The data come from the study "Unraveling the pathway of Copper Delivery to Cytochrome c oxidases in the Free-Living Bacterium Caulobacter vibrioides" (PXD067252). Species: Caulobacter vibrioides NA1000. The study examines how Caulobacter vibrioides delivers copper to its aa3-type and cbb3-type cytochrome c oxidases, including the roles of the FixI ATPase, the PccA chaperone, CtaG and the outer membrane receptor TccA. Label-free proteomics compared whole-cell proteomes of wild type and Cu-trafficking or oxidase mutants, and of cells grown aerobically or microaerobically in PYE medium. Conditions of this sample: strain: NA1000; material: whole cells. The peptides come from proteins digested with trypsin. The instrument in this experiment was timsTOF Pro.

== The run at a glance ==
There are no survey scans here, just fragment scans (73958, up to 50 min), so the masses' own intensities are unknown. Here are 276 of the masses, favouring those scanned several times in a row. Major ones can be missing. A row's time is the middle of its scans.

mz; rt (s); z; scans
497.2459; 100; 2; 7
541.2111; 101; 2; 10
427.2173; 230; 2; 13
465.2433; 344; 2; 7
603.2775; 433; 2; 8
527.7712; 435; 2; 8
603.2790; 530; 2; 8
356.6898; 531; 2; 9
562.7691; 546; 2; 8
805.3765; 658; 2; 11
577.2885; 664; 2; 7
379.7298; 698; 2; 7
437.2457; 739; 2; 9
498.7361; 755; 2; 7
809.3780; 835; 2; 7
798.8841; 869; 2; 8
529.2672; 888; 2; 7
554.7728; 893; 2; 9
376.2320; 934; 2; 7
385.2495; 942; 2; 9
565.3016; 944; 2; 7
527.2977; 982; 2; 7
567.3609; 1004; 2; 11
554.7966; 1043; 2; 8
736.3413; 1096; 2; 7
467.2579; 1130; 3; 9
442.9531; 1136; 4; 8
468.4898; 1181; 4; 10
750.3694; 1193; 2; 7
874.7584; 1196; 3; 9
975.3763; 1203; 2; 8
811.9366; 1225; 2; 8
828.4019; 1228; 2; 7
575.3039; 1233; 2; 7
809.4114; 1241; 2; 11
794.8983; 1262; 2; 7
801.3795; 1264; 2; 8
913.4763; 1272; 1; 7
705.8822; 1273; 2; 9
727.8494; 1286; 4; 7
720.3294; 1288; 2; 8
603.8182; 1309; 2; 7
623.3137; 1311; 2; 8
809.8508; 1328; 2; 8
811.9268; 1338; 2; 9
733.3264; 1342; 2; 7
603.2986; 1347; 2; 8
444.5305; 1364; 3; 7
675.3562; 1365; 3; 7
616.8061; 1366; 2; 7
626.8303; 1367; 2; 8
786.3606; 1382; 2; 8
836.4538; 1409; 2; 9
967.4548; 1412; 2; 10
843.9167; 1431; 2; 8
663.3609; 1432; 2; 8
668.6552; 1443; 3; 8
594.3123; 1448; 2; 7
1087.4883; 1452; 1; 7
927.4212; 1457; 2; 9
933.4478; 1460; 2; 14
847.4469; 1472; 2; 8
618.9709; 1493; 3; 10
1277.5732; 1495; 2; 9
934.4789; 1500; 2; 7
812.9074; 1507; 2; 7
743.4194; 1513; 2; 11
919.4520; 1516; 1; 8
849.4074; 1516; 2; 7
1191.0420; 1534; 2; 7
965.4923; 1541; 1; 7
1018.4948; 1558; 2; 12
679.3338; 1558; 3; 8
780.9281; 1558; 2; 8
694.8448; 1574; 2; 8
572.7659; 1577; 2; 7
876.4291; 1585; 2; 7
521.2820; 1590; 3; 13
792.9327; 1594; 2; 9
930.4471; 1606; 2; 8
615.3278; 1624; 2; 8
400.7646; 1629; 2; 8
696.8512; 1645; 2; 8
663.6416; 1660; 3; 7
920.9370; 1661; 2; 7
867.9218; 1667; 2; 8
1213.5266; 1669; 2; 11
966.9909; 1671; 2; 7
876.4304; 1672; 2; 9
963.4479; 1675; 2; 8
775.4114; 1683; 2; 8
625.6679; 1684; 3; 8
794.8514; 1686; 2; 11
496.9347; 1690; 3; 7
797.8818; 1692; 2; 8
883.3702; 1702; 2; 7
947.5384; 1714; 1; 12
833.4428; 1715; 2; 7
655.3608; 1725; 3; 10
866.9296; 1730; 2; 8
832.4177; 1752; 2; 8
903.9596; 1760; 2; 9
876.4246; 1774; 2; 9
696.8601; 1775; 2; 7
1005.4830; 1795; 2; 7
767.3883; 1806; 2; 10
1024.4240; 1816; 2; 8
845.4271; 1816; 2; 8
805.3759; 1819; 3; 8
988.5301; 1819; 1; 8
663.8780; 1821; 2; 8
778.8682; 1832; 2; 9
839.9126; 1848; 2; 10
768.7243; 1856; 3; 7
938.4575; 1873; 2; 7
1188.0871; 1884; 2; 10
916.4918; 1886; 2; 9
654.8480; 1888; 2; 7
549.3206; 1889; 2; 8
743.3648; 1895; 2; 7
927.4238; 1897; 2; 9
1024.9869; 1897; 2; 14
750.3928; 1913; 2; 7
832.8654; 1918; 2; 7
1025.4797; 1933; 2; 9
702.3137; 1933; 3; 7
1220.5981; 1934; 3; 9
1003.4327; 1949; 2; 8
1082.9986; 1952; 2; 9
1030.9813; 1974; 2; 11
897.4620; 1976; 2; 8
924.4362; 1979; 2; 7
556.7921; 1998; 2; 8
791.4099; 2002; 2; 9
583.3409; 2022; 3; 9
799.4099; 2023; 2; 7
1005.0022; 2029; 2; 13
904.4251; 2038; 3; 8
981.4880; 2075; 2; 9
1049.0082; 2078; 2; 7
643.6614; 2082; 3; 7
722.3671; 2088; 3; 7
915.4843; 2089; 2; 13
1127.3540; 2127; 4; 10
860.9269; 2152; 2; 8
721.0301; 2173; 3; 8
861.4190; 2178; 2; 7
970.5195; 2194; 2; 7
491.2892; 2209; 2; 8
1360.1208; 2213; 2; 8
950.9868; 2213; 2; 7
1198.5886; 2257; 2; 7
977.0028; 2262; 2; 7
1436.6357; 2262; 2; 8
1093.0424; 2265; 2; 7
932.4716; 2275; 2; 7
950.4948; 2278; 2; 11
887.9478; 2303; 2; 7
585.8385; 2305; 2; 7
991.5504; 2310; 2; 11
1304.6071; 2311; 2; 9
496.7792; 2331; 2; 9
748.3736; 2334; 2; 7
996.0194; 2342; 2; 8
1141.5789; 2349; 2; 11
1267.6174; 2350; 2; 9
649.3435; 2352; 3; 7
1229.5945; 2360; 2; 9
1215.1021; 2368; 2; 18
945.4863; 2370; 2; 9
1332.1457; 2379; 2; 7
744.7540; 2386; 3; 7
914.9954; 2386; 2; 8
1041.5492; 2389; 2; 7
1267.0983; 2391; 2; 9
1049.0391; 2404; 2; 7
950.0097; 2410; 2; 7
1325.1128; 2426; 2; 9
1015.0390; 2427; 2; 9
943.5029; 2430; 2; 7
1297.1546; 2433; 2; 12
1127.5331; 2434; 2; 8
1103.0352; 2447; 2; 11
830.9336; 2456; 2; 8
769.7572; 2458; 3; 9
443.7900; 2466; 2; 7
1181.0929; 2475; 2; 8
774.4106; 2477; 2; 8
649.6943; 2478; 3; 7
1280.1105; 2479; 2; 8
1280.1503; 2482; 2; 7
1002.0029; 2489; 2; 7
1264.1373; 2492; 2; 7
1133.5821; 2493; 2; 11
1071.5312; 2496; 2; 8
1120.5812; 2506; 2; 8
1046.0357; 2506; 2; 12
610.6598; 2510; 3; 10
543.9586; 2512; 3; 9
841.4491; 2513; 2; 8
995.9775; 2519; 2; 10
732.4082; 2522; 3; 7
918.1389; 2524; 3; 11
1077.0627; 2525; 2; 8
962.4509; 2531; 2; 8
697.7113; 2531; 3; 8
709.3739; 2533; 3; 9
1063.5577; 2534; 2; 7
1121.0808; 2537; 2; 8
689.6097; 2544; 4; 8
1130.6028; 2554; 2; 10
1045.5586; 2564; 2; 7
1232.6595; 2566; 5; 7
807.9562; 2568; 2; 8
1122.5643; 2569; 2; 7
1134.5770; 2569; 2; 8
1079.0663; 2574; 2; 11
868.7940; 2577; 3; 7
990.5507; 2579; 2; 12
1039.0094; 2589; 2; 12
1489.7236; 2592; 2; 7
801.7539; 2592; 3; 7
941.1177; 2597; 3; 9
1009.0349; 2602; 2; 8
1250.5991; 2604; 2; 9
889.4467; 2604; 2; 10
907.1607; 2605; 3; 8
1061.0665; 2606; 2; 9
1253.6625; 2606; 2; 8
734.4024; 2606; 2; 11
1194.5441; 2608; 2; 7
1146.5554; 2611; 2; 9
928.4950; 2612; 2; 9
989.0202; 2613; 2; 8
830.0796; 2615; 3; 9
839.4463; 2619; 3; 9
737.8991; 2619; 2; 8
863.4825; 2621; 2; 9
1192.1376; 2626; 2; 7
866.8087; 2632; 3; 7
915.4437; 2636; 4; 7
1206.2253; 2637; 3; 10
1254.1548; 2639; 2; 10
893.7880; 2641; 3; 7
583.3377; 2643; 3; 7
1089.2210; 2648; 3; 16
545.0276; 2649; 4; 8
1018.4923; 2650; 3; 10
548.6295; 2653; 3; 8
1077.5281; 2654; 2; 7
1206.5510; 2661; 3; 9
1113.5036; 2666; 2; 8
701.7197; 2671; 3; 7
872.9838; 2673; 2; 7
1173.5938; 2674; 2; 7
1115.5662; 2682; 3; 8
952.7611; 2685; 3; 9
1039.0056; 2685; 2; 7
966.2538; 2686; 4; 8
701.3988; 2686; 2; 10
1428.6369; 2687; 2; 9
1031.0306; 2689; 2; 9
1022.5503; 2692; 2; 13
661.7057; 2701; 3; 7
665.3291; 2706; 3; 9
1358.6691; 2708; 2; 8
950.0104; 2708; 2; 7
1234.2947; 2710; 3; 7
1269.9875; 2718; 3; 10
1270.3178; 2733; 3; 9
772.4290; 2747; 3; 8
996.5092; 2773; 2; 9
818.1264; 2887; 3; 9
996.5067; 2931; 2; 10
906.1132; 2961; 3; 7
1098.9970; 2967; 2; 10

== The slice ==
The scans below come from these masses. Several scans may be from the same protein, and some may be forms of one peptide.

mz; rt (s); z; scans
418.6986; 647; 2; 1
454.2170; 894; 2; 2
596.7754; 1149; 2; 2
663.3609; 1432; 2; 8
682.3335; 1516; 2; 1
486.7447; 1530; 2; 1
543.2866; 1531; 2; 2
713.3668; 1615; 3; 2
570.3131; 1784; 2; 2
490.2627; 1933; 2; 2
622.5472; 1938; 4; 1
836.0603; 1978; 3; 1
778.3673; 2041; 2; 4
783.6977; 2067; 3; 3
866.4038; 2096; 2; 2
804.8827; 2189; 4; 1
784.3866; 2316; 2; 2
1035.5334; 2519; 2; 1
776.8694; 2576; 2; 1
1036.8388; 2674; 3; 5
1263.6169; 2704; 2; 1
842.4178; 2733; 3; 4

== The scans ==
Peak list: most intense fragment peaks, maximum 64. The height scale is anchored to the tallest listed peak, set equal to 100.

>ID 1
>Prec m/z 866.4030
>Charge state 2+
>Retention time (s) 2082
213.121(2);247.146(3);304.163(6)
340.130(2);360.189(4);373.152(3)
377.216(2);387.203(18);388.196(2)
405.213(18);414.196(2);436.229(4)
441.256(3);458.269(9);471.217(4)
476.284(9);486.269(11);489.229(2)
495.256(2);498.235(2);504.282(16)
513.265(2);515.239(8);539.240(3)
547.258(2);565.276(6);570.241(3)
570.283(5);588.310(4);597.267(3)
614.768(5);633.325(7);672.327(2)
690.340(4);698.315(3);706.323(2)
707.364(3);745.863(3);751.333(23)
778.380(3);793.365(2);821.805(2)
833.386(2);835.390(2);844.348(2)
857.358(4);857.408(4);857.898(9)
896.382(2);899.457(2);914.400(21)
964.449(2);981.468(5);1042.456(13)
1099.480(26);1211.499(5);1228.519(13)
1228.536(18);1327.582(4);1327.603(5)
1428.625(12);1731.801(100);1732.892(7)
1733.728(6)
Assignments:
| m/z | ion |
|---|---|
| 304.163 | b3 |
| 377.216 | a4 |
| 387.203 | b4-H2O |
| 405.213 | b4 |
| 414.196 | int(VEGQ) |
| 436.229 | y3 |
| 476.284 | a5 |
| 486.269 | b5-H2O |
| 504.282 | b5 |
| 547.258 | y4-H2O |
| 565.276 | y4 |
| 614.768 | y10++ |
| 633.325 | b6 |
| 672.327 | b7-H2O |
| 690.340 | b7 |
| 751.333 | y6 |
| 857.408 | parent-H2O++ |
| 857.898 | parent-NH3++ |
| 896.382 | y7-H2O |
| 914.400 | y7 |
| 964.449 | b9-NH3 |
| 981.468 | b9 |
| 1042.456 | y8 |
| 1099.480 | y9 |
| 1211.499 | y10-NH3 |
| 1228.519 | y10 |
| 1327.582 | y11 |
| 1428.625 | y12 |
| 1731.801 | parent |
Proposed peptide: FGVTVEGQYGEENFR (99%)

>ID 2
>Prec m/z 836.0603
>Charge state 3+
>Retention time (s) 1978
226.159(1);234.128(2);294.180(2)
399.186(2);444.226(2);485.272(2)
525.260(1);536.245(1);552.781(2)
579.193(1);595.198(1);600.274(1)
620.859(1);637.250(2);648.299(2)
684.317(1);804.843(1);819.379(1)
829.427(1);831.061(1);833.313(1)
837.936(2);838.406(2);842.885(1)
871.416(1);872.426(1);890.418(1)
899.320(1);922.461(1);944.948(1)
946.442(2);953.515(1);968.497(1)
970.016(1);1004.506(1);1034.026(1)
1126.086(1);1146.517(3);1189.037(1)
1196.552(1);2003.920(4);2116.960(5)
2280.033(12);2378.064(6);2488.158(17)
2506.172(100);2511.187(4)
Assignments:
| m/z | ion |
|---|---|
| 226.159 | b2 |
| 536.245 | y8++ |
| 552.781 | b10-NH3++ |
| 600.274 | y9++ |
| 819.379 | b15-H2O++ |
| 842.885 | y14++ |
| 871.416 | y15++ |
| 890.418 | y7-H2O |
| 944.948 | y16++ |
| 2003.920 | y17 |
| 2378.064 | y20 |
| 2506.172 | parent |
Proposed peptide: KPYNDFGVTVEGQYGEEN(+0.98)FRR (50%); else KPYNDFGVTVEGQ(+0.98)YGEENFRR (30%); else something else (20%)

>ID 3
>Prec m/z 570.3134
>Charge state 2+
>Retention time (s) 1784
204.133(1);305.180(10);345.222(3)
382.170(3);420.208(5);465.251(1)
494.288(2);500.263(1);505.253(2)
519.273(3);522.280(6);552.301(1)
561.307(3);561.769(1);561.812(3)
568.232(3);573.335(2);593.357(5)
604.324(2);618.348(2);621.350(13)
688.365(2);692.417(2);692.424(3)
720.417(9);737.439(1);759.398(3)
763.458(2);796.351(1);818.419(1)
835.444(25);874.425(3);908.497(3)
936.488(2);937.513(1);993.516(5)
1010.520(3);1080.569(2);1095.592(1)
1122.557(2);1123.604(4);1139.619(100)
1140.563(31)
Assignments:
| m/z | ion |
|---|---|
| 204.133 | y2 |
| 305.180 | y3 |
| 420.208 | y4 |
| 465.251 | int(FFAV) |
| 494.288 | a4 |
| 505.253 | b4-NH3 |
| 519.273 | y5 |
| 522.280 | b4 |
| 561.307 | parent-H2O++ |
| 561.812 | parent-H2O++ iso1 |
| 593.357 | a5 |
| 604.324 | b5-NH3 |
| 618.348 | y6 |
| 621.350 | b5 |
| 692.424 | a6 |
| 720.417 | b6 |
| 818.419 | b7-NH3 |
| 835.444 | b7 |
| 908.497 | a8 |
| 936.488 | b8 |
| 993.516 | b9 |
| 1139.619 | parent |
Proposed peptide: RFFAVVDTGK (99%)

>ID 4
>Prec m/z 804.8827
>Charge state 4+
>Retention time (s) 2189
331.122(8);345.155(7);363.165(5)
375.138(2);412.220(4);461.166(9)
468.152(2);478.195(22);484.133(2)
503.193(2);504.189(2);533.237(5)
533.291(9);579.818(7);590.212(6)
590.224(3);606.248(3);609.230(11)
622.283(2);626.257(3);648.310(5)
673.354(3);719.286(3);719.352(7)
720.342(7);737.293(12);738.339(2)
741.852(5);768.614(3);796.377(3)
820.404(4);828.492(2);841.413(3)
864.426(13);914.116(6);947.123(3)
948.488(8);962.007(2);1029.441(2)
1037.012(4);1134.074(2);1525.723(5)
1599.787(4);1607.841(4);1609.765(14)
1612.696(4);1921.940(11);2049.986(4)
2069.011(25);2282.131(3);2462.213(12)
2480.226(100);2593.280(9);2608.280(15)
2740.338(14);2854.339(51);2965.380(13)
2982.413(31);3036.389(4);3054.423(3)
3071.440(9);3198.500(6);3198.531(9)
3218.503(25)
Assignments:
| m/z | ion |
|---|---|
| 331.122 | int(SQD) |
| 345.155 | b3-H2O |
| 363.165 | b3 |
| 412.220 | int(PTNV) |
| 461.166 | b4-NH3 |
| 478.195 | b4 |
| 503.193 | int(QDMQ) |
| 533.291 | y5 |
| 579.818 | y11++ |
| 609.230 | b5 |
| 648.310 | y6 |
| 719.286 | b6-H2O |
| 719.352 | y7 |
| 737.293 | b6 |
| 820.404 | y8 |
| 948.488 | y9 |
| 1921.940 | y19 |
| 2069.011 | y20 |
| 2282.131 | y22 |
| 2462.213 | y24-H2O |
| 2480.226 | y24 |
| 2608.280 | y25 |
| 2854.339 | y27 |
| 2965.380 | y28-NH3 |
| 2982.413 | y28 |
Proposed peptide: FSQDMQPTNVFGGKDGYGEPIKTADGGIMR (90%)

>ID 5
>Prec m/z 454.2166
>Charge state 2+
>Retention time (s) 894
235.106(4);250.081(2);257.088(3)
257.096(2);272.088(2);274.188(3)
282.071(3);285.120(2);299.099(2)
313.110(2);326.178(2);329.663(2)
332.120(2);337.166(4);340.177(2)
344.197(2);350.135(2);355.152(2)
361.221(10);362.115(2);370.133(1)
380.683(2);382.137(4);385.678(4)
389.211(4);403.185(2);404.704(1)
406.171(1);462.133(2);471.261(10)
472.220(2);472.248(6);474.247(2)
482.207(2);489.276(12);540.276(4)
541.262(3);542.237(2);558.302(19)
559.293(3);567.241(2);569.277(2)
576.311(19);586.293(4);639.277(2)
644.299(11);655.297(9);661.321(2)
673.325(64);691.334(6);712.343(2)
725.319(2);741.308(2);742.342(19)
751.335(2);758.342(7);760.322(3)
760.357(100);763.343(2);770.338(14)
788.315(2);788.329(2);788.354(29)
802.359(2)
Assignments:
| m/z | ion |
|---|---|
| 235.106 | b2 |
| 272.088 | int(SDS(-18.01)) |
| 274.188 | y2 |
| 285.120 | int(S(-18.01)QS) |
| 332.120 | b3-H2O |
| 337.166 | y6++ |
| 344.197 | y3-NH3 |
| 350.135 | b3 |
| 361.221 | y3 |
| 380.683 | y7++ |
| 471.261 | y4-H2O |
| 472.248 | y4-NH3 |
| 489.276 | y4 |
| 558.302 | y5 |
| 673.325 | y6 |
| 742.342 | y7-H2O |
| 760.357 | y7 |
Proposed peptide: FSDS(-18.01)QSVR (70%); else FSD(-18.01)SQSVR (15%)

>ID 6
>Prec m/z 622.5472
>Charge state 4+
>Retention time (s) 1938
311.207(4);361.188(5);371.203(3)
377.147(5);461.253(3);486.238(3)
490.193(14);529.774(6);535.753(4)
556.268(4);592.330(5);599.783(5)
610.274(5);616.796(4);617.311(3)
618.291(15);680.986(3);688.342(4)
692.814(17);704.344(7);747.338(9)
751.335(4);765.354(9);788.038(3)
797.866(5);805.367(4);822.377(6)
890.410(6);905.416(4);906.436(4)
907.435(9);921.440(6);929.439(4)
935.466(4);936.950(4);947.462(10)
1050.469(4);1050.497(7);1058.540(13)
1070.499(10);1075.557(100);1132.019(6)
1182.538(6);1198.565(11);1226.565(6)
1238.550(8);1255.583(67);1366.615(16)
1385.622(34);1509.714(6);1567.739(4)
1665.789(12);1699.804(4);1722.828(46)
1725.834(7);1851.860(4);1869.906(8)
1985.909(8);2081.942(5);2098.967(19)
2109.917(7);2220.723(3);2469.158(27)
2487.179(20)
Assignments:
| m/z | ion |
|---|---|
| 361.188 | y5++ |
| 371.203 | b3-H2O |
| 377.147 | int(NDF) |
| 486.238 | b4-NH3 |
| 490.193 | int(PYND) |
| 535.753 | y8++ |
| 592.330 | y4 |
| 599.783 | y9++ |
| 616.796 | b11++ |
| 618.291 | b5 |
| 692.814 | y11++ |
| 704.344 | y5-NH3 |
| 747.338 | b6-H2O |
| 765.354 | b6 |
| 822.377 | b7 |
| 890.410 | y7-NH3 |
| 907.435 | y7 |
| 921.440 | b8 |
| 1070.499 | y8 |
| 1198.565 | y9 |
| 1238.550 | y10-NH3 |
| 1255.583 | y10 |
| 1366.615 | y11-H2O |
| 1665.789 | y14 |
| 1722.828 | y15 |
| 1851.860 | y16-H2O |
| 1869.906 | y16 |
| 2081.942 | y18-NH3 |
| 2098.967 | y18 |
| 2487.179 | parent |
Proposed peptide: KPYNDFGVT(-18.01)VEGQYGEENFRR (85%); else something else (15%)

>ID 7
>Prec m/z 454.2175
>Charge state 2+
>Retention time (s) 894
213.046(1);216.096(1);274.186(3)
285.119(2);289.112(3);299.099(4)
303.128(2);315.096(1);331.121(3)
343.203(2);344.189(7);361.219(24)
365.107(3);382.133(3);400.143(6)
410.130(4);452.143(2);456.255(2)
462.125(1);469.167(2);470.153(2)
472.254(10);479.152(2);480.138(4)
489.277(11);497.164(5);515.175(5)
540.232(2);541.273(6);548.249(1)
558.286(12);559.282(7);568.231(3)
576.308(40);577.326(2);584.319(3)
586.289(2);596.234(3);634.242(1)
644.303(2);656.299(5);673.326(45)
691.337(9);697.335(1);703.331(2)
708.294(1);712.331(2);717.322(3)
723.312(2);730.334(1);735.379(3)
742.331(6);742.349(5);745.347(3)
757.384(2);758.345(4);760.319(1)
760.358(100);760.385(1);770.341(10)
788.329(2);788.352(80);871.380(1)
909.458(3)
Assignments:
| m/z | ion |
|---|---|
| 216.096 | int(SQ) |
| 274.186 | y2 |
| 285.119 | int(SQS-H2O) |
| 303.128 | int(SQS) |
| 344.189 | y3-NH3 |
| 361.219 | y3 |
| 400.143 | int(SD(-18.01)SQ) |
| 472.254 | y4-NH3 |
| 489.277 | y4 |
| 559.282 | y5-NH3 |
| 576.308 | y5 |
| 634.242 | b6 |
| 656.299 | y6-NH3 |
| 673.326 | y6 |
| 742.349 | y7-H2O |
| 760.358 | y7 |
Proposed peptide: FSD(-18.01)SQSVR (85%); else something else (15%)

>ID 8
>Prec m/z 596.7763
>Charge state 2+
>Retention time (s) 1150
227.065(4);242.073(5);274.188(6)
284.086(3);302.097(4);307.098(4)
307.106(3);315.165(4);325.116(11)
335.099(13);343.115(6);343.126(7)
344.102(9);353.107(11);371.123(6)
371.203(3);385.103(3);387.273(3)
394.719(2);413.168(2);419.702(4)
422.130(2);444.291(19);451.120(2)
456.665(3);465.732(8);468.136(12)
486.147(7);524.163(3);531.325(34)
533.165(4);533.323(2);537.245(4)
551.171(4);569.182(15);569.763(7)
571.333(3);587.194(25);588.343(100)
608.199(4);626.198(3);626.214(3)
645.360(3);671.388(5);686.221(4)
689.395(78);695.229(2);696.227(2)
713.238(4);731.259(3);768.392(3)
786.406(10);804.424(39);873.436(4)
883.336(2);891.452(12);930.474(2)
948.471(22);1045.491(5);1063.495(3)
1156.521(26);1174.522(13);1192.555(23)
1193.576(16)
Assignments:
| m/z | ion |
|---|---|
| 227.065 | b2-H2O |
| 274.188 | y2 |
| 284.086 | b3-H2O |
| 302.097 | b3 |
| 315.165 | int(GSGL) |
| 371.123 | b4-H2O |
| 387.273 | y3 |
| 444.291 | y4 |
| 465.732 | y10-H2O++ |
| 486.147 | b5-H2O |
| 531.325 | y5 |
| 587.194 | b6-H2O |
| 588.343 | y6 |
| 671.388 | y7-H2O |
| 689.395 | y7 |
| 731.259 | b8-H2O |
| 786.406 | y8-H2O |
| 804.424 | y8 |
| 873.436 | y9-H2O |
| 891.452 | y9 |
| 930.474 | y10-H2O |
| 948.471 | y10 |
| 1045.491 | y11-H2O |
| 1063.495 | y11 |
Proposed peptide: EDGSN(+0.98)TGSGLVR (99%)

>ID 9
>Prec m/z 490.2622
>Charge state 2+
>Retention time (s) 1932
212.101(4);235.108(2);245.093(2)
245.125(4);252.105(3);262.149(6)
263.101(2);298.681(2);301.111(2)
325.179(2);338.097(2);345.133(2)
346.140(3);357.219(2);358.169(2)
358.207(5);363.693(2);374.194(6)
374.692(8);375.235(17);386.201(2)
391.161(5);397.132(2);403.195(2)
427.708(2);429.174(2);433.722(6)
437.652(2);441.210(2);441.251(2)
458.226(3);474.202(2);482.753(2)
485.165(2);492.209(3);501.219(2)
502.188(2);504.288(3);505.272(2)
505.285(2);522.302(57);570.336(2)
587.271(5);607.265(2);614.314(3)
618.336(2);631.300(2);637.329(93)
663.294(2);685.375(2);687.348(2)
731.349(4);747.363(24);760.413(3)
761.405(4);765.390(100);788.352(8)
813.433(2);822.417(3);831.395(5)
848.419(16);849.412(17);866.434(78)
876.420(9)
Assignments:
| m/z | ion |
|---|---|
| 235.108 | int(DF-CO) |
| 245.125 | y2-NH3 |
| 262.149 | y2 |
| 263.101 | int(DF) |
| 357.219 | y3-H2O |
| 358.207 | y3-NH3 |
| 374.194 | y6-H2O++ |
| 375.235 | y3 |
| 391.161 | int(QDF) |
| 433.722 | y7++ |
| 458.226 | b4 |
| 492.209 | int(TQDF) |
| 504.288 | y4-H2O |
| 505.272 | y4-NH3 |
| 522.302 | y4 |
| 637.329 | y5 |
| 765.390 | y6 |
| 848.419 | y7-H2O |
| 849.412 | y7-NH3 |
| 866.434 | y7 |
Proposed peptide: ITQDFISR (99%)

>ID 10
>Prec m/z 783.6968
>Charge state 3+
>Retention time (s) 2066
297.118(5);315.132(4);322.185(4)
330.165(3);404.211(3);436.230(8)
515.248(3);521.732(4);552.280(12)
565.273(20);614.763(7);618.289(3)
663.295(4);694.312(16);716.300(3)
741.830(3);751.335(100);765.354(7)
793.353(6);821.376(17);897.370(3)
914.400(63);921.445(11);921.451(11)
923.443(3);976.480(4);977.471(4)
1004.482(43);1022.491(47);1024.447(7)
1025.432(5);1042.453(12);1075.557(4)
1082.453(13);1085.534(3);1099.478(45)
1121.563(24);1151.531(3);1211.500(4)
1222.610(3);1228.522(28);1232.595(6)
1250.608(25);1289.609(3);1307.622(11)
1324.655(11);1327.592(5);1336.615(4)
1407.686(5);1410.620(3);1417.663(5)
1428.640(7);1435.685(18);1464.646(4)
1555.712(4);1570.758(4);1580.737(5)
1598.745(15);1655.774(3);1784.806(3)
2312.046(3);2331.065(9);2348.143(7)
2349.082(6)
Compared with scan 1, this peptide measures about 617.28 Da heavier. The peaks in common include scan 1's y6, y7, y8, y9, y10, y10++, y11 and y12. Moved by the same mass: scan 1's b3 to 921.445 (b8 here), b4 to 1022.491 (b9 here), b5 to 1121.563 (b10 here), b6 to 1250.608 (b11 here), b7 to 1307.622 (b12 here).
Assignments:
| m/z | ion |
|---|---|
| 297.118 | int(EGQ-H2O) |
| 315.132 | int(EGQ) |
| 322.185 | y2 |
| 330.165 | int(TVE) |
| 436.230 | y3 |
| 521.732 | y8++ |
| 552.280 | b10-H2O++ |
| 565.273 | y4 |
| 614.763 | y10++ |
| 618.289 | b5 |
| 694.312 | y5 |
| 751.335 | y6 |
| 765.354 | b6 |
| 897.370 | y7-NH3 |
| 914.400 | y7 |
| 921.445 | b8 |
| 1004.482 | b9-H2O |
| 1022.491 | b9 |
| 1024.447 | y8-H2O |
| 1025.432 | y8-NH3 |
| 1042.453 | y8 |
| 1082.453 | y9-NH3 |
| 1099.478 | y9 |
| 1121.563 | b10 |
| 1211.500 | y10-NH3 |
| 1222.610 | a11 |
| 1228.522 | y10 |
| 1232.595 | b11-H2O |
| 1250.608 | b11 |
| 1289.609 | b12-H2O |
| 1307.622 | b12 |
| 1327.592 | y11 |
| 1407.686 | a13 |
| 1410.620 | y12-H2O |
| 1417.663 | b13-H2O |
| 1428.640 | y12 |
| 1435.685 | b13 |
| 1570.758 | a14 |
| 1580.737 | b14-H2O |
| 1598.745 | b14 |
| 1655.774 | b15 |
| 1784.806 | b16 |
| 2349.082 | parent |
Proposed peptide: KPYNDFGVTVEGQYGEENFR (99%)

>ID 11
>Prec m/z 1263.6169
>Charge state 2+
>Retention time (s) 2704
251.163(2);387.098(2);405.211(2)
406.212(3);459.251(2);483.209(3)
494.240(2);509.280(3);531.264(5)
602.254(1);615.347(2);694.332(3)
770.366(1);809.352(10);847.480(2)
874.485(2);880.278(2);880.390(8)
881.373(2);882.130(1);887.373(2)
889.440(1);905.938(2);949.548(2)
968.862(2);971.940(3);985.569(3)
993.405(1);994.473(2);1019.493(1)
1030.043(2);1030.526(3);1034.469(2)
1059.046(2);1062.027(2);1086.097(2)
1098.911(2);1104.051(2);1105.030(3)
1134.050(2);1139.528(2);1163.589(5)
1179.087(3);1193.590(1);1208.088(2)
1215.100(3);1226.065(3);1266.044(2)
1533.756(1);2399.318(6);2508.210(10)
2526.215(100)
Assignments:
| m/z | ion |
|---|---|
| 405.211 | b3 |
| 531.264 | y4 |
| 615.347 | b5 |
| 694.332 | y5 |
| 770.366 | b7-NH3 |
| 809.352 | y6 |
| 880.390 | y7 |
| 1193.590 | y10 |
| 1533.756 | b14 |
| 2526.215 | parent |
Proposed peptide: IYQPIGDNGDFISLIAN(+0.98)YNQNR (90%)

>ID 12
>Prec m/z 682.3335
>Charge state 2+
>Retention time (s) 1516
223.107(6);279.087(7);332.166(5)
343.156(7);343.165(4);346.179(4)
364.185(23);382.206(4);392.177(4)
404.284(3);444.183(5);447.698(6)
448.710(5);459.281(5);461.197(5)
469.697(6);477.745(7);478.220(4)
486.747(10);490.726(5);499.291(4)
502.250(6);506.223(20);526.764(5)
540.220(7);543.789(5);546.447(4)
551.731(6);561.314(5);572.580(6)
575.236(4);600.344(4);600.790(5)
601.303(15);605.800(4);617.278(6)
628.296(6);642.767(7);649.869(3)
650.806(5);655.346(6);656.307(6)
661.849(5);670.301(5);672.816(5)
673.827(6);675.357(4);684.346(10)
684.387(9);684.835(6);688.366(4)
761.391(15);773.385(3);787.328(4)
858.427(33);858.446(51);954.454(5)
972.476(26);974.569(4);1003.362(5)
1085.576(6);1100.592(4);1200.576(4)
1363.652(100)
Assignments:
| m/z | ion |
|---|---|
| 364.185 | a3 |
| 392.177 | b3 |
| 477.745 | y9-H2O++ |
| 486.747 | y9++ |
| 506.223 | b4 |
| 673.827 | parent-NH3++ |
| 761.391 | y7 |
| 787.328 | b7-NH3 |
| 858.446 | y8 |
| 972.476 | y9 |
| 1085.576 | y10 |
| 1200.576 | y11 |
| 1363.652 | parent |
Proposed peptide: YN(+0.98)INPSNTGNLR (75%); else something else (25%)

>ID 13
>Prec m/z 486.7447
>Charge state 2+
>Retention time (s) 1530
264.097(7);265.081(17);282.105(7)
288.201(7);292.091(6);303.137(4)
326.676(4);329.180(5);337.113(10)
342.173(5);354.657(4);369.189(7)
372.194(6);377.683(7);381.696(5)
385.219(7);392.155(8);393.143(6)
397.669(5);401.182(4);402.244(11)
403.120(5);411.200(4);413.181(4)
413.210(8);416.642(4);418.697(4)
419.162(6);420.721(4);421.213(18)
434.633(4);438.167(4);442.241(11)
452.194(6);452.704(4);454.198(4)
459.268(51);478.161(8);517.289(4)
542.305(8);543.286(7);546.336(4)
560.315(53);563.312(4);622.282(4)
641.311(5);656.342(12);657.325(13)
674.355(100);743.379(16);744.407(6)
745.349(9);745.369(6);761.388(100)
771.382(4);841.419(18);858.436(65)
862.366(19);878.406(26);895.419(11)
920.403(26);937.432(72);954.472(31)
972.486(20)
Assignments:
| m/z | ion |
|---|---|
| 282.105 | b3-NH3 |
| 288.201 | y2 |
| 372.194 | y7-H2O++ |
| 385.219 | y3-NH3 |
| 402.244 | y3 |
| 413.181 | b4 |
| 420.721 | y8-H2O++ |
| 421.213 | y8-NH3++ |
| 442.241 | y4-NH3 |
| 459.268 | y4 |
| 542.305 | y5-H2O |
| 543.286 | y5-NH3 |
| 560.315 | y5 |
| 656.342 | y6-H2O |
| 657.325 | y6-NH3 |
| 674.355 | y6 |
| 743.379 | y7-H2O |
| 761.388 | y7 |
| 841.419 | y8-NH3 |
| 858.436 | y8 |
| 972.486 | parent |
Proposed peptide: NPSNTGNLR (95%); else NPSNTGNIR (5%)

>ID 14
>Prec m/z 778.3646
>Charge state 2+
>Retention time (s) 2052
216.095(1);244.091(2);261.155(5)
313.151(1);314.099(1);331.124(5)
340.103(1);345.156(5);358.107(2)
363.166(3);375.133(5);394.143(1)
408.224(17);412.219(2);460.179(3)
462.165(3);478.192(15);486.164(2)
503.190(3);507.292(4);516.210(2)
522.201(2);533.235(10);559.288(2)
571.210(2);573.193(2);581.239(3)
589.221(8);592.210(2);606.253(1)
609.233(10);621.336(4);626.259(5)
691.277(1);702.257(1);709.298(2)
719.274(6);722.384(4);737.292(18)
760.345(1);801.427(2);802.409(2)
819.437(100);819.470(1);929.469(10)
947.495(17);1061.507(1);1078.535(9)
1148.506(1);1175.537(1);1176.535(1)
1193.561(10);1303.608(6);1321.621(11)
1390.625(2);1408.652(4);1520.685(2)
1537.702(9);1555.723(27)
Relative to scan 4, the neutral mass is about 1660.79 Da lighter. Shared peaks include scan 4's b3, b4, b5 and b6. Moved by the same mass: that scan's y19 to 261.155 (y3 here), y20 to 408.224 (y4 here), y22 to 621.336 (y6 here), y24 to 819.437 (y8 here), y25 to 947.495 (y9 here).
Assignments:
| m/z | ion |
|---|---|
| 244.091 | int(QD) |
| 261.155 | y3 |
| 313.151 | int(PTN) |
| 331.124 | int(SQD) |
| 345.156 | b3-H2O |
| 363.166 | b3 |
| 375.133 | int(QDM) |
| 408.224 | y4 |
| 412.219 | int(PTNV) |
| 460.179 | b4-H2O |
| 462.165 | int(SQDM) |
| 478.192 | b4 |
| 503.190 | int(QDMQ) |
| 507.292 | y5 |
| 559.288 | int(PTNVF) |
| 581.239 | a5 |
| 592.210 | b5-NH3 |
| 609.233 | b5 |
| 621.336 | y6 |
| 709.298 | a6 |
| 722.384 | y7 |
| 737.292 | b6 |
| 801.427 | y8-H2O |
| 802.409 | y8-NH3 |
| 819.437 | y8 |
| 947.495 | y9 |
| 1061.507 | y10-NH3 |
| 1078.535 | y10 |
| 1148.506 | b10 |
| 1176.535 | y11-NH3 |
| 1193.561 | y11 |
| 1303.608 | y12-H2O |
| 1321.621 | y12 |
| 1408.652 | y13 |
| 1555.723 | parent |
Proposed peptide: FSQDMQPTNVFGGK (99%)

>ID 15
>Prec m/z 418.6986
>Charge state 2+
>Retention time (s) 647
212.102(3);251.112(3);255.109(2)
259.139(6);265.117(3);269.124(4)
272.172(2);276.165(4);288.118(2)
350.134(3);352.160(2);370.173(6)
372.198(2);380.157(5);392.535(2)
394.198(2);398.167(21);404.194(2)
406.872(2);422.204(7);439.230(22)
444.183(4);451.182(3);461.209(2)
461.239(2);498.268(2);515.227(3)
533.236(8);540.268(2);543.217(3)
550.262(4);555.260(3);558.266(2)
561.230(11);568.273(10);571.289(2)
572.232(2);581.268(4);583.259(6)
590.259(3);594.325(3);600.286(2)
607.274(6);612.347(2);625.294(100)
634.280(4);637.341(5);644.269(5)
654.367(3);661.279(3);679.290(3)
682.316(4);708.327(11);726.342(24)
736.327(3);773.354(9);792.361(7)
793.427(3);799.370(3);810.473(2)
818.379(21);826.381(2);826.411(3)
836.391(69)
Assignments:
| m/z | ion |
|---|---|
| 212.102 | b2 |
| 251.112 | b3-H2O |
| 259.139 | y2-NH3 |
| 265.117 | int(YT) |
| 269.124 | b3 |
| 276.165 | y2 |
| 350.134 | int(GEY) |
| 370.173 | a4 |
| 380.157 | b4-H2O |
| 398.167 | b4 |
| 422.204 | y3-NH3 |
| 439.230 | y3 |
| 451.182 | int(GEYT) |
| 533.236 | a5 |
| 543.217 | b5-H2O |
| 550.262 | y4-H2O |
| 561.230 | b5 |
| 568.273 | y4 |
| 607.274 | y5-H2O |
| 625.294 | y5 |
| 644.269 | b6-H2O |
| 708.327 | y6 |
| 836.391 | parent |
Proposed peptide: QT(-18.01)GEYTR (65%); else something else (35%)

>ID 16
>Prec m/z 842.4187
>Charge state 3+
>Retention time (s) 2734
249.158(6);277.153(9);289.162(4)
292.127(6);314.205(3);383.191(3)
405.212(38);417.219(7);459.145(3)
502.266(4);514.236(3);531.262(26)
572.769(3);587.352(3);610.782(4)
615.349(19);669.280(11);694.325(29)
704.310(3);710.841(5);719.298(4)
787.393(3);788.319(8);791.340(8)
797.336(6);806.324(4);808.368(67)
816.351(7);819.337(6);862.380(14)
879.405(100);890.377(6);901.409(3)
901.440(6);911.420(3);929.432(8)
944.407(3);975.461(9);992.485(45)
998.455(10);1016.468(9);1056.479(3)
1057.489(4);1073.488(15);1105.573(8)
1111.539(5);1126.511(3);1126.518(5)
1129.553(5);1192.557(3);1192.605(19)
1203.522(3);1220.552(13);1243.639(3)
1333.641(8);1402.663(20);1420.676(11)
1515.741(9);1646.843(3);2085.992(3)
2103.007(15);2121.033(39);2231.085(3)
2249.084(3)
Relative to scan 11, the neutral mass is about 0.98 Da lighter. Recurring here: scan 11's b3, b5, y4 and y5. Moved by the same mass: that scan's y6 to 808.368, y7 to 879.405, y10 to 1192.605.
Assignments:
| m/z | ion |
|---|---|
| 249.158 | a2 |
| 277.153 | b2 |
| 289.162 | y2 |
| 292.127 | int(YQ) |
| 314.205 | int(ISL) |
| 383.191 | int(PIGD) |
| 405.212 | b3 |
| 417.219 | y3 |
| 502.266 | b4 |
| 514.236 | y4-NH3 |
| 531.262 | y4 |
| 587.352 | a5 |
| 615.349 | b5 |
| 694.325 | y5 |
| 787.393 | b7 |
| 791.340 | y6-NH3 |
| 808.368 | y6 |
| 862.380 | y7-NH3 |
| 879.405 | y7 |
| 901.440 | b8 |
| 975.461 | y8-NH3 |
| 992.485 | y8 |
| 1073.488 | b10 |
| 1105.573 | y9 |
| 1192.557 | a11 |
| 1192.605 | y10 |
| 1203.522 | b11-NH3 |
| 1220.552 | b11 |
| 1333.641 | b12 |
| 1402.663 | b13-H2O |
| 1420.676 | b13 |
| 1515.741 | b14-H2O |
| 1646.843 | b15 |
| 2103.007 | y19-H2O |
| 2121.033 | y19 |
| 2231.085 | y20-H2O |
| 2249.084 | y20 |
Proposed peptide: IYQPIGDNGDFISLIANYNQNR (98%)

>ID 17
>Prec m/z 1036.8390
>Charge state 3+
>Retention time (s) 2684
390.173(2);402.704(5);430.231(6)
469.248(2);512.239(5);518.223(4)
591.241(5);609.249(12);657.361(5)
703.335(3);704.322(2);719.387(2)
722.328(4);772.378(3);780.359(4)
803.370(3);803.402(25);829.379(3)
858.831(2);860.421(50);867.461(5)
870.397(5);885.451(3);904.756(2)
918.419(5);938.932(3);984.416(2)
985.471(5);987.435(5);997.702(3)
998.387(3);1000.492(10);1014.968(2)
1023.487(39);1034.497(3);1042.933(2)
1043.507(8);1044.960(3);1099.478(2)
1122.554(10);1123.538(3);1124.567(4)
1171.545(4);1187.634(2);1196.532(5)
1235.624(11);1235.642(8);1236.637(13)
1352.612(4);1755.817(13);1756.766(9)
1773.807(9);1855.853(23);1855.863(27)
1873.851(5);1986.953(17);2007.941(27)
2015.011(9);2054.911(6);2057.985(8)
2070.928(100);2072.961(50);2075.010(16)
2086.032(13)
Assignments:
| m/z | ion |
|---|---|
| 430.231 | b5 |
| 469.248 | b6-H2O |
| 512.239 | y9++ |
| 657.361 | b8 |
| 772.378 | b9 |
| 803.402 | y7 |
| 860.421 | y8 |
| 867.461 | b10-H2O |
| 1000.492 | b11 |
| 1023.487 | y9 |
| 1122.554 | y10 |
| 1235.642 | y11 |
| 1756.766 | b19-H2O |
| 1855.853 | b20-H2O |
| 1873.851 | b20 |
| 1986.953 | b21 |
| 2086.032 | b22 |
Proposed peptide: GSALTGGLDLN(+0.98)GDGDTLDTVLVYGPNTTNTR (85%); else something else (15%)

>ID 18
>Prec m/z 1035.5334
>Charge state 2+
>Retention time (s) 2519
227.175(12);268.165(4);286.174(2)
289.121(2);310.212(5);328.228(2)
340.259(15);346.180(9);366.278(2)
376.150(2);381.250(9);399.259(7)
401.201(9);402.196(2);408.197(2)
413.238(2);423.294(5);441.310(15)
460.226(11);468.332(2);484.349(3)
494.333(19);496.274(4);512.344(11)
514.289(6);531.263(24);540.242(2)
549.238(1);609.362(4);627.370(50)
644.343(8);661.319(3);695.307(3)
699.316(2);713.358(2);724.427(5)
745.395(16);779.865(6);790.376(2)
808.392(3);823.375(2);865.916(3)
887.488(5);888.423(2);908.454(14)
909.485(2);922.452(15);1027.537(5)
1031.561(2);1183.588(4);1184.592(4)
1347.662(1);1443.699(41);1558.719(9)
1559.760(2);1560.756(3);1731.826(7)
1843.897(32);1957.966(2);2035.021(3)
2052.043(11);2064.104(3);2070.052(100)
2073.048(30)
Assignments:
| m/z | ion |
|---|---|
| 227.175 | b2 |
| 268.165 | int(ITA-H2O) |
| 286.174 | int(ITA) |
| 340.259 | b3 |
| 346.180 | y4 |
| 376.150 | int(DPY) |
| 399.259 | int(IITA) |
| 401.201 | int(ITAD) |
| 423.294 | b4-H2O |
| 441.310 | b4 |
| 460.226 | y5 |
| 484.349 | a5 |
| 494.333 | b5-H2O |
| 512.344 | b5 |
| 531.263 | y6 |
| 540.242 | int(FQYT) |
| 609.362 | b6-H2O |
| 627.370 | b6 |
| 644.343 | y7 |
| 699.316 | int(PYFQY) |
| 713.358 | y13-H2O++ |
| 724.427 | b7 |
| 745.395 | y8 |
| 779.865 | y14++ |
| 865.916 | y16++ |
| 887.488 | b8 |
| 908.454 | y9 |
| 922.452 | y17++ |
| 1183.588 | y11 |
| 1184.592 | y11 iso1 |
| 1443.699 | y13 |
| 1558.719 | y14 |
| 1843.897 | y17 |
| 2070.052 | parent |
Proposed peptide: IIITADPYFQYTLANGGGR (99%)

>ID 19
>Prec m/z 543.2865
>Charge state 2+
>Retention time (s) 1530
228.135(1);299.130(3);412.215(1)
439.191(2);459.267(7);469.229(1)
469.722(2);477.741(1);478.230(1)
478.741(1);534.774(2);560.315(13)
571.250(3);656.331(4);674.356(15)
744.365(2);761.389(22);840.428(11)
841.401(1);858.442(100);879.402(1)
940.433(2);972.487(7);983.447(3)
Relative to scan 13, this peptide measures about 113.08 Da heavier. The peaks in common include scan 13's y4, y5, y6, y7 and y8.
Assignments:
| m/z | ion |
|---|---|
| 228.135 | b2 |
| 412.215 | b4 |
| 459.267 | y4 |
| 477.741 | y9-H2O++ |
| 478.230 | y9-NH3++ |
| 534.774 | parent-NH3++ |
| 560.315 | y5 |
| 571.250 | int(PSNTGN) |
| 674.356 | y6 |
| 744.365 | y7-NH3 |
| 761.389 | y7 |
| 840.428 | y8-H2O |
| 858.442 | y8 |
| 972.487 | y9 |
Proposed peptide: INPSNTGNLR (99%)

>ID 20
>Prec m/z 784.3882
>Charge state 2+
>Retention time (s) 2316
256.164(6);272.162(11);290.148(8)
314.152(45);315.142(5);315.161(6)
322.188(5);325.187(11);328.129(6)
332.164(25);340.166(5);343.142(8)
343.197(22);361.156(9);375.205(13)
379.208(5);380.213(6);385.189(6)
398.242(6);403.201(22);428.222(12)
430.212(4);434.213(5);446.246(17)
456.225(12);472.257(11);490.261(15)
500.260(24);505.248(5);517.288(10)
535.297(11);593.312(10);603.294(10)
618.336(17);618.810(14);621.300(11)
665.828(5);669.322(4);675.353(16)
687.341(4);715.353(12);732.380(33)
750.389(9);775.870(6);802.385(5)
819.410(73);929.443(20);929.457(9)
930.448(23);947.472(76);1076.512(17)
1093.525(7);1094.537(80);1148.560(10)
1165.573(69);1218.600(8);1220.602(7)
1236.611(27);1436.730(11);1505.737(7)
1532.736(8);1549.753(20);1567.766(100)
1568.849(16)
Assignments:
| m/z | ion |
|---|---|
| 256.164 | int(LAA) |
| 272.162 | int(SLA) |
| 290.148 | int(AAF) |
| 314.152 | b3-H2O |
| 322.188 | y2 |
| 332.164 | b3 |
| 343.197 | int(SLAA) |
| 375.205 | a4 |
| 379.208 | y3 |
| 385.189 | b4-H2O |
| 403.201 | b4 |
| 456.225 | b5-H2O |
| 535.297 | y5 |
| 593.312 | a6 |
| 603.294 | b6-H2O |
| 618.336 | y6 |
| 618.810 | y12++ |
| 621.300 | b6 |
| 675.353 | y13++ |
| 715.353 | y7-NH3 |
| 732.380 | y7 |
| 775.870 | parent-NH3++ |
| 802.385 | y8-NH3 |
| 819.410 | y8 |
| 929.457 | y9-H2O |
| 930.448 | y9-NH3 |
| 947.472 | y9 |
| 1094.537 | y10 |
| 1165.573 | y11 |
| 1218.600 | y12-H2O |
| 1236.611 | y12 |
| 1436.730 | y14 |
| 1567.766 | parent |
Proposed peptide: MSLAAFQSNT(-18.01)GVGFR (85%); else something else (15%)

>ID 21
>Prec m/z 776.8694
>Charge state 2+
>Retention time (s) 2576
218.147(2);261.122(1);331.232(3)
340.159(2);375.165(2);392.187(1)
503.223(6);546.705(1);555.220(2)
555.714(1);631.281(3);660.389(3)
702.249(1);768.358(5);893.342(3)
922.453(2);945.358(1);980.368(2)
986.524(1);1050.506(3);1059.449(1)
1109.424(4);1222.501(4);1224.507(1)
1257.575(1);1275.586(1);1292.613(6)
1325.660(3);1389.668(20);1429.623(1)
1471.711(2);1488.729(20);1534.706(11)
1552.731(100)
Assignments:
| m/z | ion |
|---|---|
| 218.147 | y2 |
| 261.122 | b2 |
| 331.232 | y3 |
| 340.159 | int(PNQ) |
| 375.165 | b3 |
| 503.223 | b4 |
| 631.281 | b5 |
| 660.389 | y6 |
| 768.358 | parent-NH3++ |
| 893.342 | b7 |
| 922.453 | y8 |
| 980.368 | b8 |
| 1050.506 | y9 |
| 1109.424 | b9 |
| 1222.501 | b10 |
| 1275.586 | y11-NH3 |
| 1292.613 | y11 |
| 1325.660 | y12-CH4SO |
| 1389.668 | y12 |
| 1552.731 | parent |
Proposed peptide: YPNQQM(+15.99)DSELIAK (99%)

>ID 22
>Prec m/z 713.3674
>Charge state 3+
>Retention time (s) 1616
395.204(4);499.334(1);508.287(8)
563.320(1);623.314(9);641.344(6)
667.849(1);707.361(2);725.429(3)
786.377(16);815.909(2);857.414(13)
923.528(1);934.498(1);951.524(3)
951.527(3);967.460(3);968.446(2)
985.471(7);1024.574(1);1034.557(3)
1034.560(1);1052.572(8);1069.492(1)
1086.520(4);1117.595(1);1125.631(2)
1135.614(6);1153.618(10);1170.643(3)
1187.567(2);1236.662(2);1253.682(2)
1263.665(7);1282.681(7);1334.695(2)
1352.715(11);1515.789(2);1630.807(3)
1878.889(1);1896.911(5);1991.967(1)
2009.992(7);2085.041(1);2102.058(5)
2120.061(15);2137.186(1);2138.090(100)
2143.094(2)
Assignments:
| m/z | ion |
|---|---|
| 395.204 | y3 |
| 499.334 | b4 |
| 508.287 | y4 |
| 623.314 | y5 |
| 641.344 | b11++ |
| 667.849 | b12-H2O++ |
| 707.361 | parent-H2O+++ |
| 725.429 | b6 |
| 786.377 | y6 |
| 815.909 | b14++ |
| 857.414 | y7 |
| 923.528 | a8 |
| 934.498 | b8-NH3 |
| 951.527 | b8 |
| 967.460 | y8-H2O |
| 968.446 | y8-NH3 |
| 985.471 | y8 |
| 1024.574 | a9 |
| 1034.560 | b9-H2O |
| 1052.572 | b9 |
| 1069.492 | y9-NH3 |
| 1086.520 | y9 |
| 1125.631 | a10 |
| 1135.614 | b10-H2O |
| 1153.618 | b10 |
| 1187.567 | y10 |
| 1263.665 | b11-H2O |
| 1334.695 | b12-H2O |
| 1352.715 | b12 |
| 1515.789 | b13 |
| 1630.807 | b14 |
| 1878.889 | y16-H2O |
| 1896.911 | y16 |
| 1991.967 | y17-H2O |
| 2009.992 | y17 |
| 2138.090 | parent |
Proposed peptide: KLTRPEPETTQAYDLGYR (99%)

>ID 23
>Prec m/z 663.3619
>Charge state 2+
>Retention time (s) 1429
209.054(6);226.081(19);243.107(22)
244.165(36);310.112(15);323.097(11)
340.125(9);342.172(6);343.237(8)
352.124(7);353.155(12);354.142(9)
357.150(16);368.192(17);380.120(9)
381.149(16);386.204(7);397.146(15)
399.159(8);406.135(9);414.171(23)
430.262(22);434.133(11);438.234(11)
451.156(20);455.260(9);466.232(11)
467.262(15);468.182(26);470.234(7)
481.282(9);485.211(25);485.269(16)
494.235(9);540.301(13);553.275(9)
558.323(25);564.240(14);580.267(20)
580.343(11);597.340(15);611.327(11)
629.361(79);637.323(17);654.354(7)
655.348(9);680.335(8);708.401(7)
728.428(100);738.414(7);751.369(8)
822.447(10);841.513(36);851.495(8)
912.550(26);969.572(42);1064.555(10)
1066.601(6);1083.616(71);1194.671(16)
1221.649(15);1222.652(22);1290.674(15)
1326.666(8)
Assignments:
| m/z | ion |
|---|---|
| 226.081 | b2-NH3 |
| 243.107 | b2 |
| 244.165 | y2 |
| 340.125 | b3-NH3 |
| 343.237 | y3 |
| 357.150 | b3 |
| 386.204 | int(VAQS) |
| 397.146 | b4-NH3 |
| 414.171 | b4 |
| 430.262 | y4 |
| 468.182 | b5-NH3 |
| 485.211 | b5 |
| 558.323 | y5 |
| 597.340 | y12-H2O++ |
| 629.361 | y6 |
| 654.354 | parent-H2O++ |
| 680.335 | b7-NH3 |
| 728.428 | y7 |
| 751.369 | b8-NH3 |
| 841.513 | y8 |
| 912.550 | y9 |
| 969.572 | y10 |
| 1064.555 | b11-H2O |
| 1083.616 | y11 |
Proposed peptide: NQNGAIVAQSVPK (99%)

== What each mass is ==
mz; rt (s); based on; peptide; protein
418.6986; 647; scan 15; QT(-18.01)GEYTR (uncertain); TonB-dependent receptor (A0A0H3C4Q2), if the peptide is right
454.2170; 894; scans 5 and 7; FSD(-18.01)SQSVR; TonB-dependent receptor (A0A0H3C4Q2)
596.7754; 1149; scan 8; EDGSN(+0.98)TGSGLVR; TonB-dependent receptor (A0A0H3C4Q2)
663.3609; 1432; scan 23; NQNGAIVAQSVPK; TonB-dependent receptor (A0A0H3C4Q2)
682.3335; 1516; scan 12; YN(+0.98)INPSNTGNLR (uncertain); TonB-dependent receptor (A0A0H3C4Q2), if the peptide is right
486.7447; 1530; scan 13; NPSNTGNLR; TonB-dependent receptor (A0A0H3C4Q2)
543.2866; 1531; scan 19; INPSNTGNLR; TonB-dependent receptor (A0A0H3C4Q2)
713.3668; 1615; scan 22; KLTRPEPETTQAYDLGYR; TonB-dependent receptor (A0A0H3C4Q2)
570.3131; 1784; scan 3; RFFAVVDTGK; TonB-dependent receptor (A0A0H3C4Q2)
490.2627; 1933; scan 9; ITQDFISR; TonB-dependent receptor (A0A0H3C4Q2)
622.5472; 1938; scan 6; KPYNDFGVT(-18.01)VEGQYGEENFRR; TonB-dependent receptor (A0A0H3C4Q2)
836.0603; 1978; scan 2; KPYNDFGVTVEGQYGEEN(+0.98)FRR (only a guess); TonB-dependent receptor (A0A0H3C4Q2), if the peptide is right
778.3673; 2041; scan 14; FSQDMQPTNVFGGK; TonB-dependent receptor (A0A0H3C4Q2)
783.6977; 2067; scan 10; KPYNDFGVTVEGQYGEENFR; TonB-dependent receptor (A0A0H3C4Q2)
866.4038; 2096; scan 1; FGVTVEGQYGEENFR; TonB-dependent receptor (A0A0H3C4Q2)
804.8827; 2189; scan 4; FSQDMQPTNVFGGKDGYGEPIKTADGGIMR; TonB-dependent receptor (A0A0H3C4Q2)
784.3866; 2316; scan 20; MSLAAFQSNT(-18.01)GVGFR; TonB-dependent receptor (A0A0H3C4Q2)
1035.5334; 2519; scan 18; IIITADPYFQYTLANGGGR; TonB-dependent receptor (A0A0H3C4Q2)
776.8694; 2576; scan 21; YPNQQM(+15.99)DSELIAK; TonB-dependent receptor (A0A0H3C4Q2)
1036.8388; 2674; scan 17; GSALTGGLDLN(+0.98)GDGDTLDTVLVYGPNTTNTR; TonB-dependent receptor (A0A0H3C4Q2)
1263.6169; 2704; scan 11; IYQPIGDNGDFISLIAN(+0.98)YNQNR; TonB-dependent receptor (A0A0H3C4Q2)
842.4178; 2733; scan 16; IYQPIGDNGDFISLIANYNQNR; TonB-dependent receptor (A0A0H3C4Q2)

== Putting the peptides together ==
- Scans 1, 3, 4, 5, 6, 7, 8, 9, 10, 11, 13, 14, 16, 17, 18, 19, 20, 21, 22 and 23: 18 peptides of TonB-dependent receptor (CCNA_00210, A0A0H3C4Q2). These scans cover residues 45-57, 62-69, 129-141, 169-198, 233-254, 261-275, 302-311, 322-340, 345-387, 399-406, 425-454 and 588-605 of its 803 residues. Scans 2, 12 and 15 may belong here too.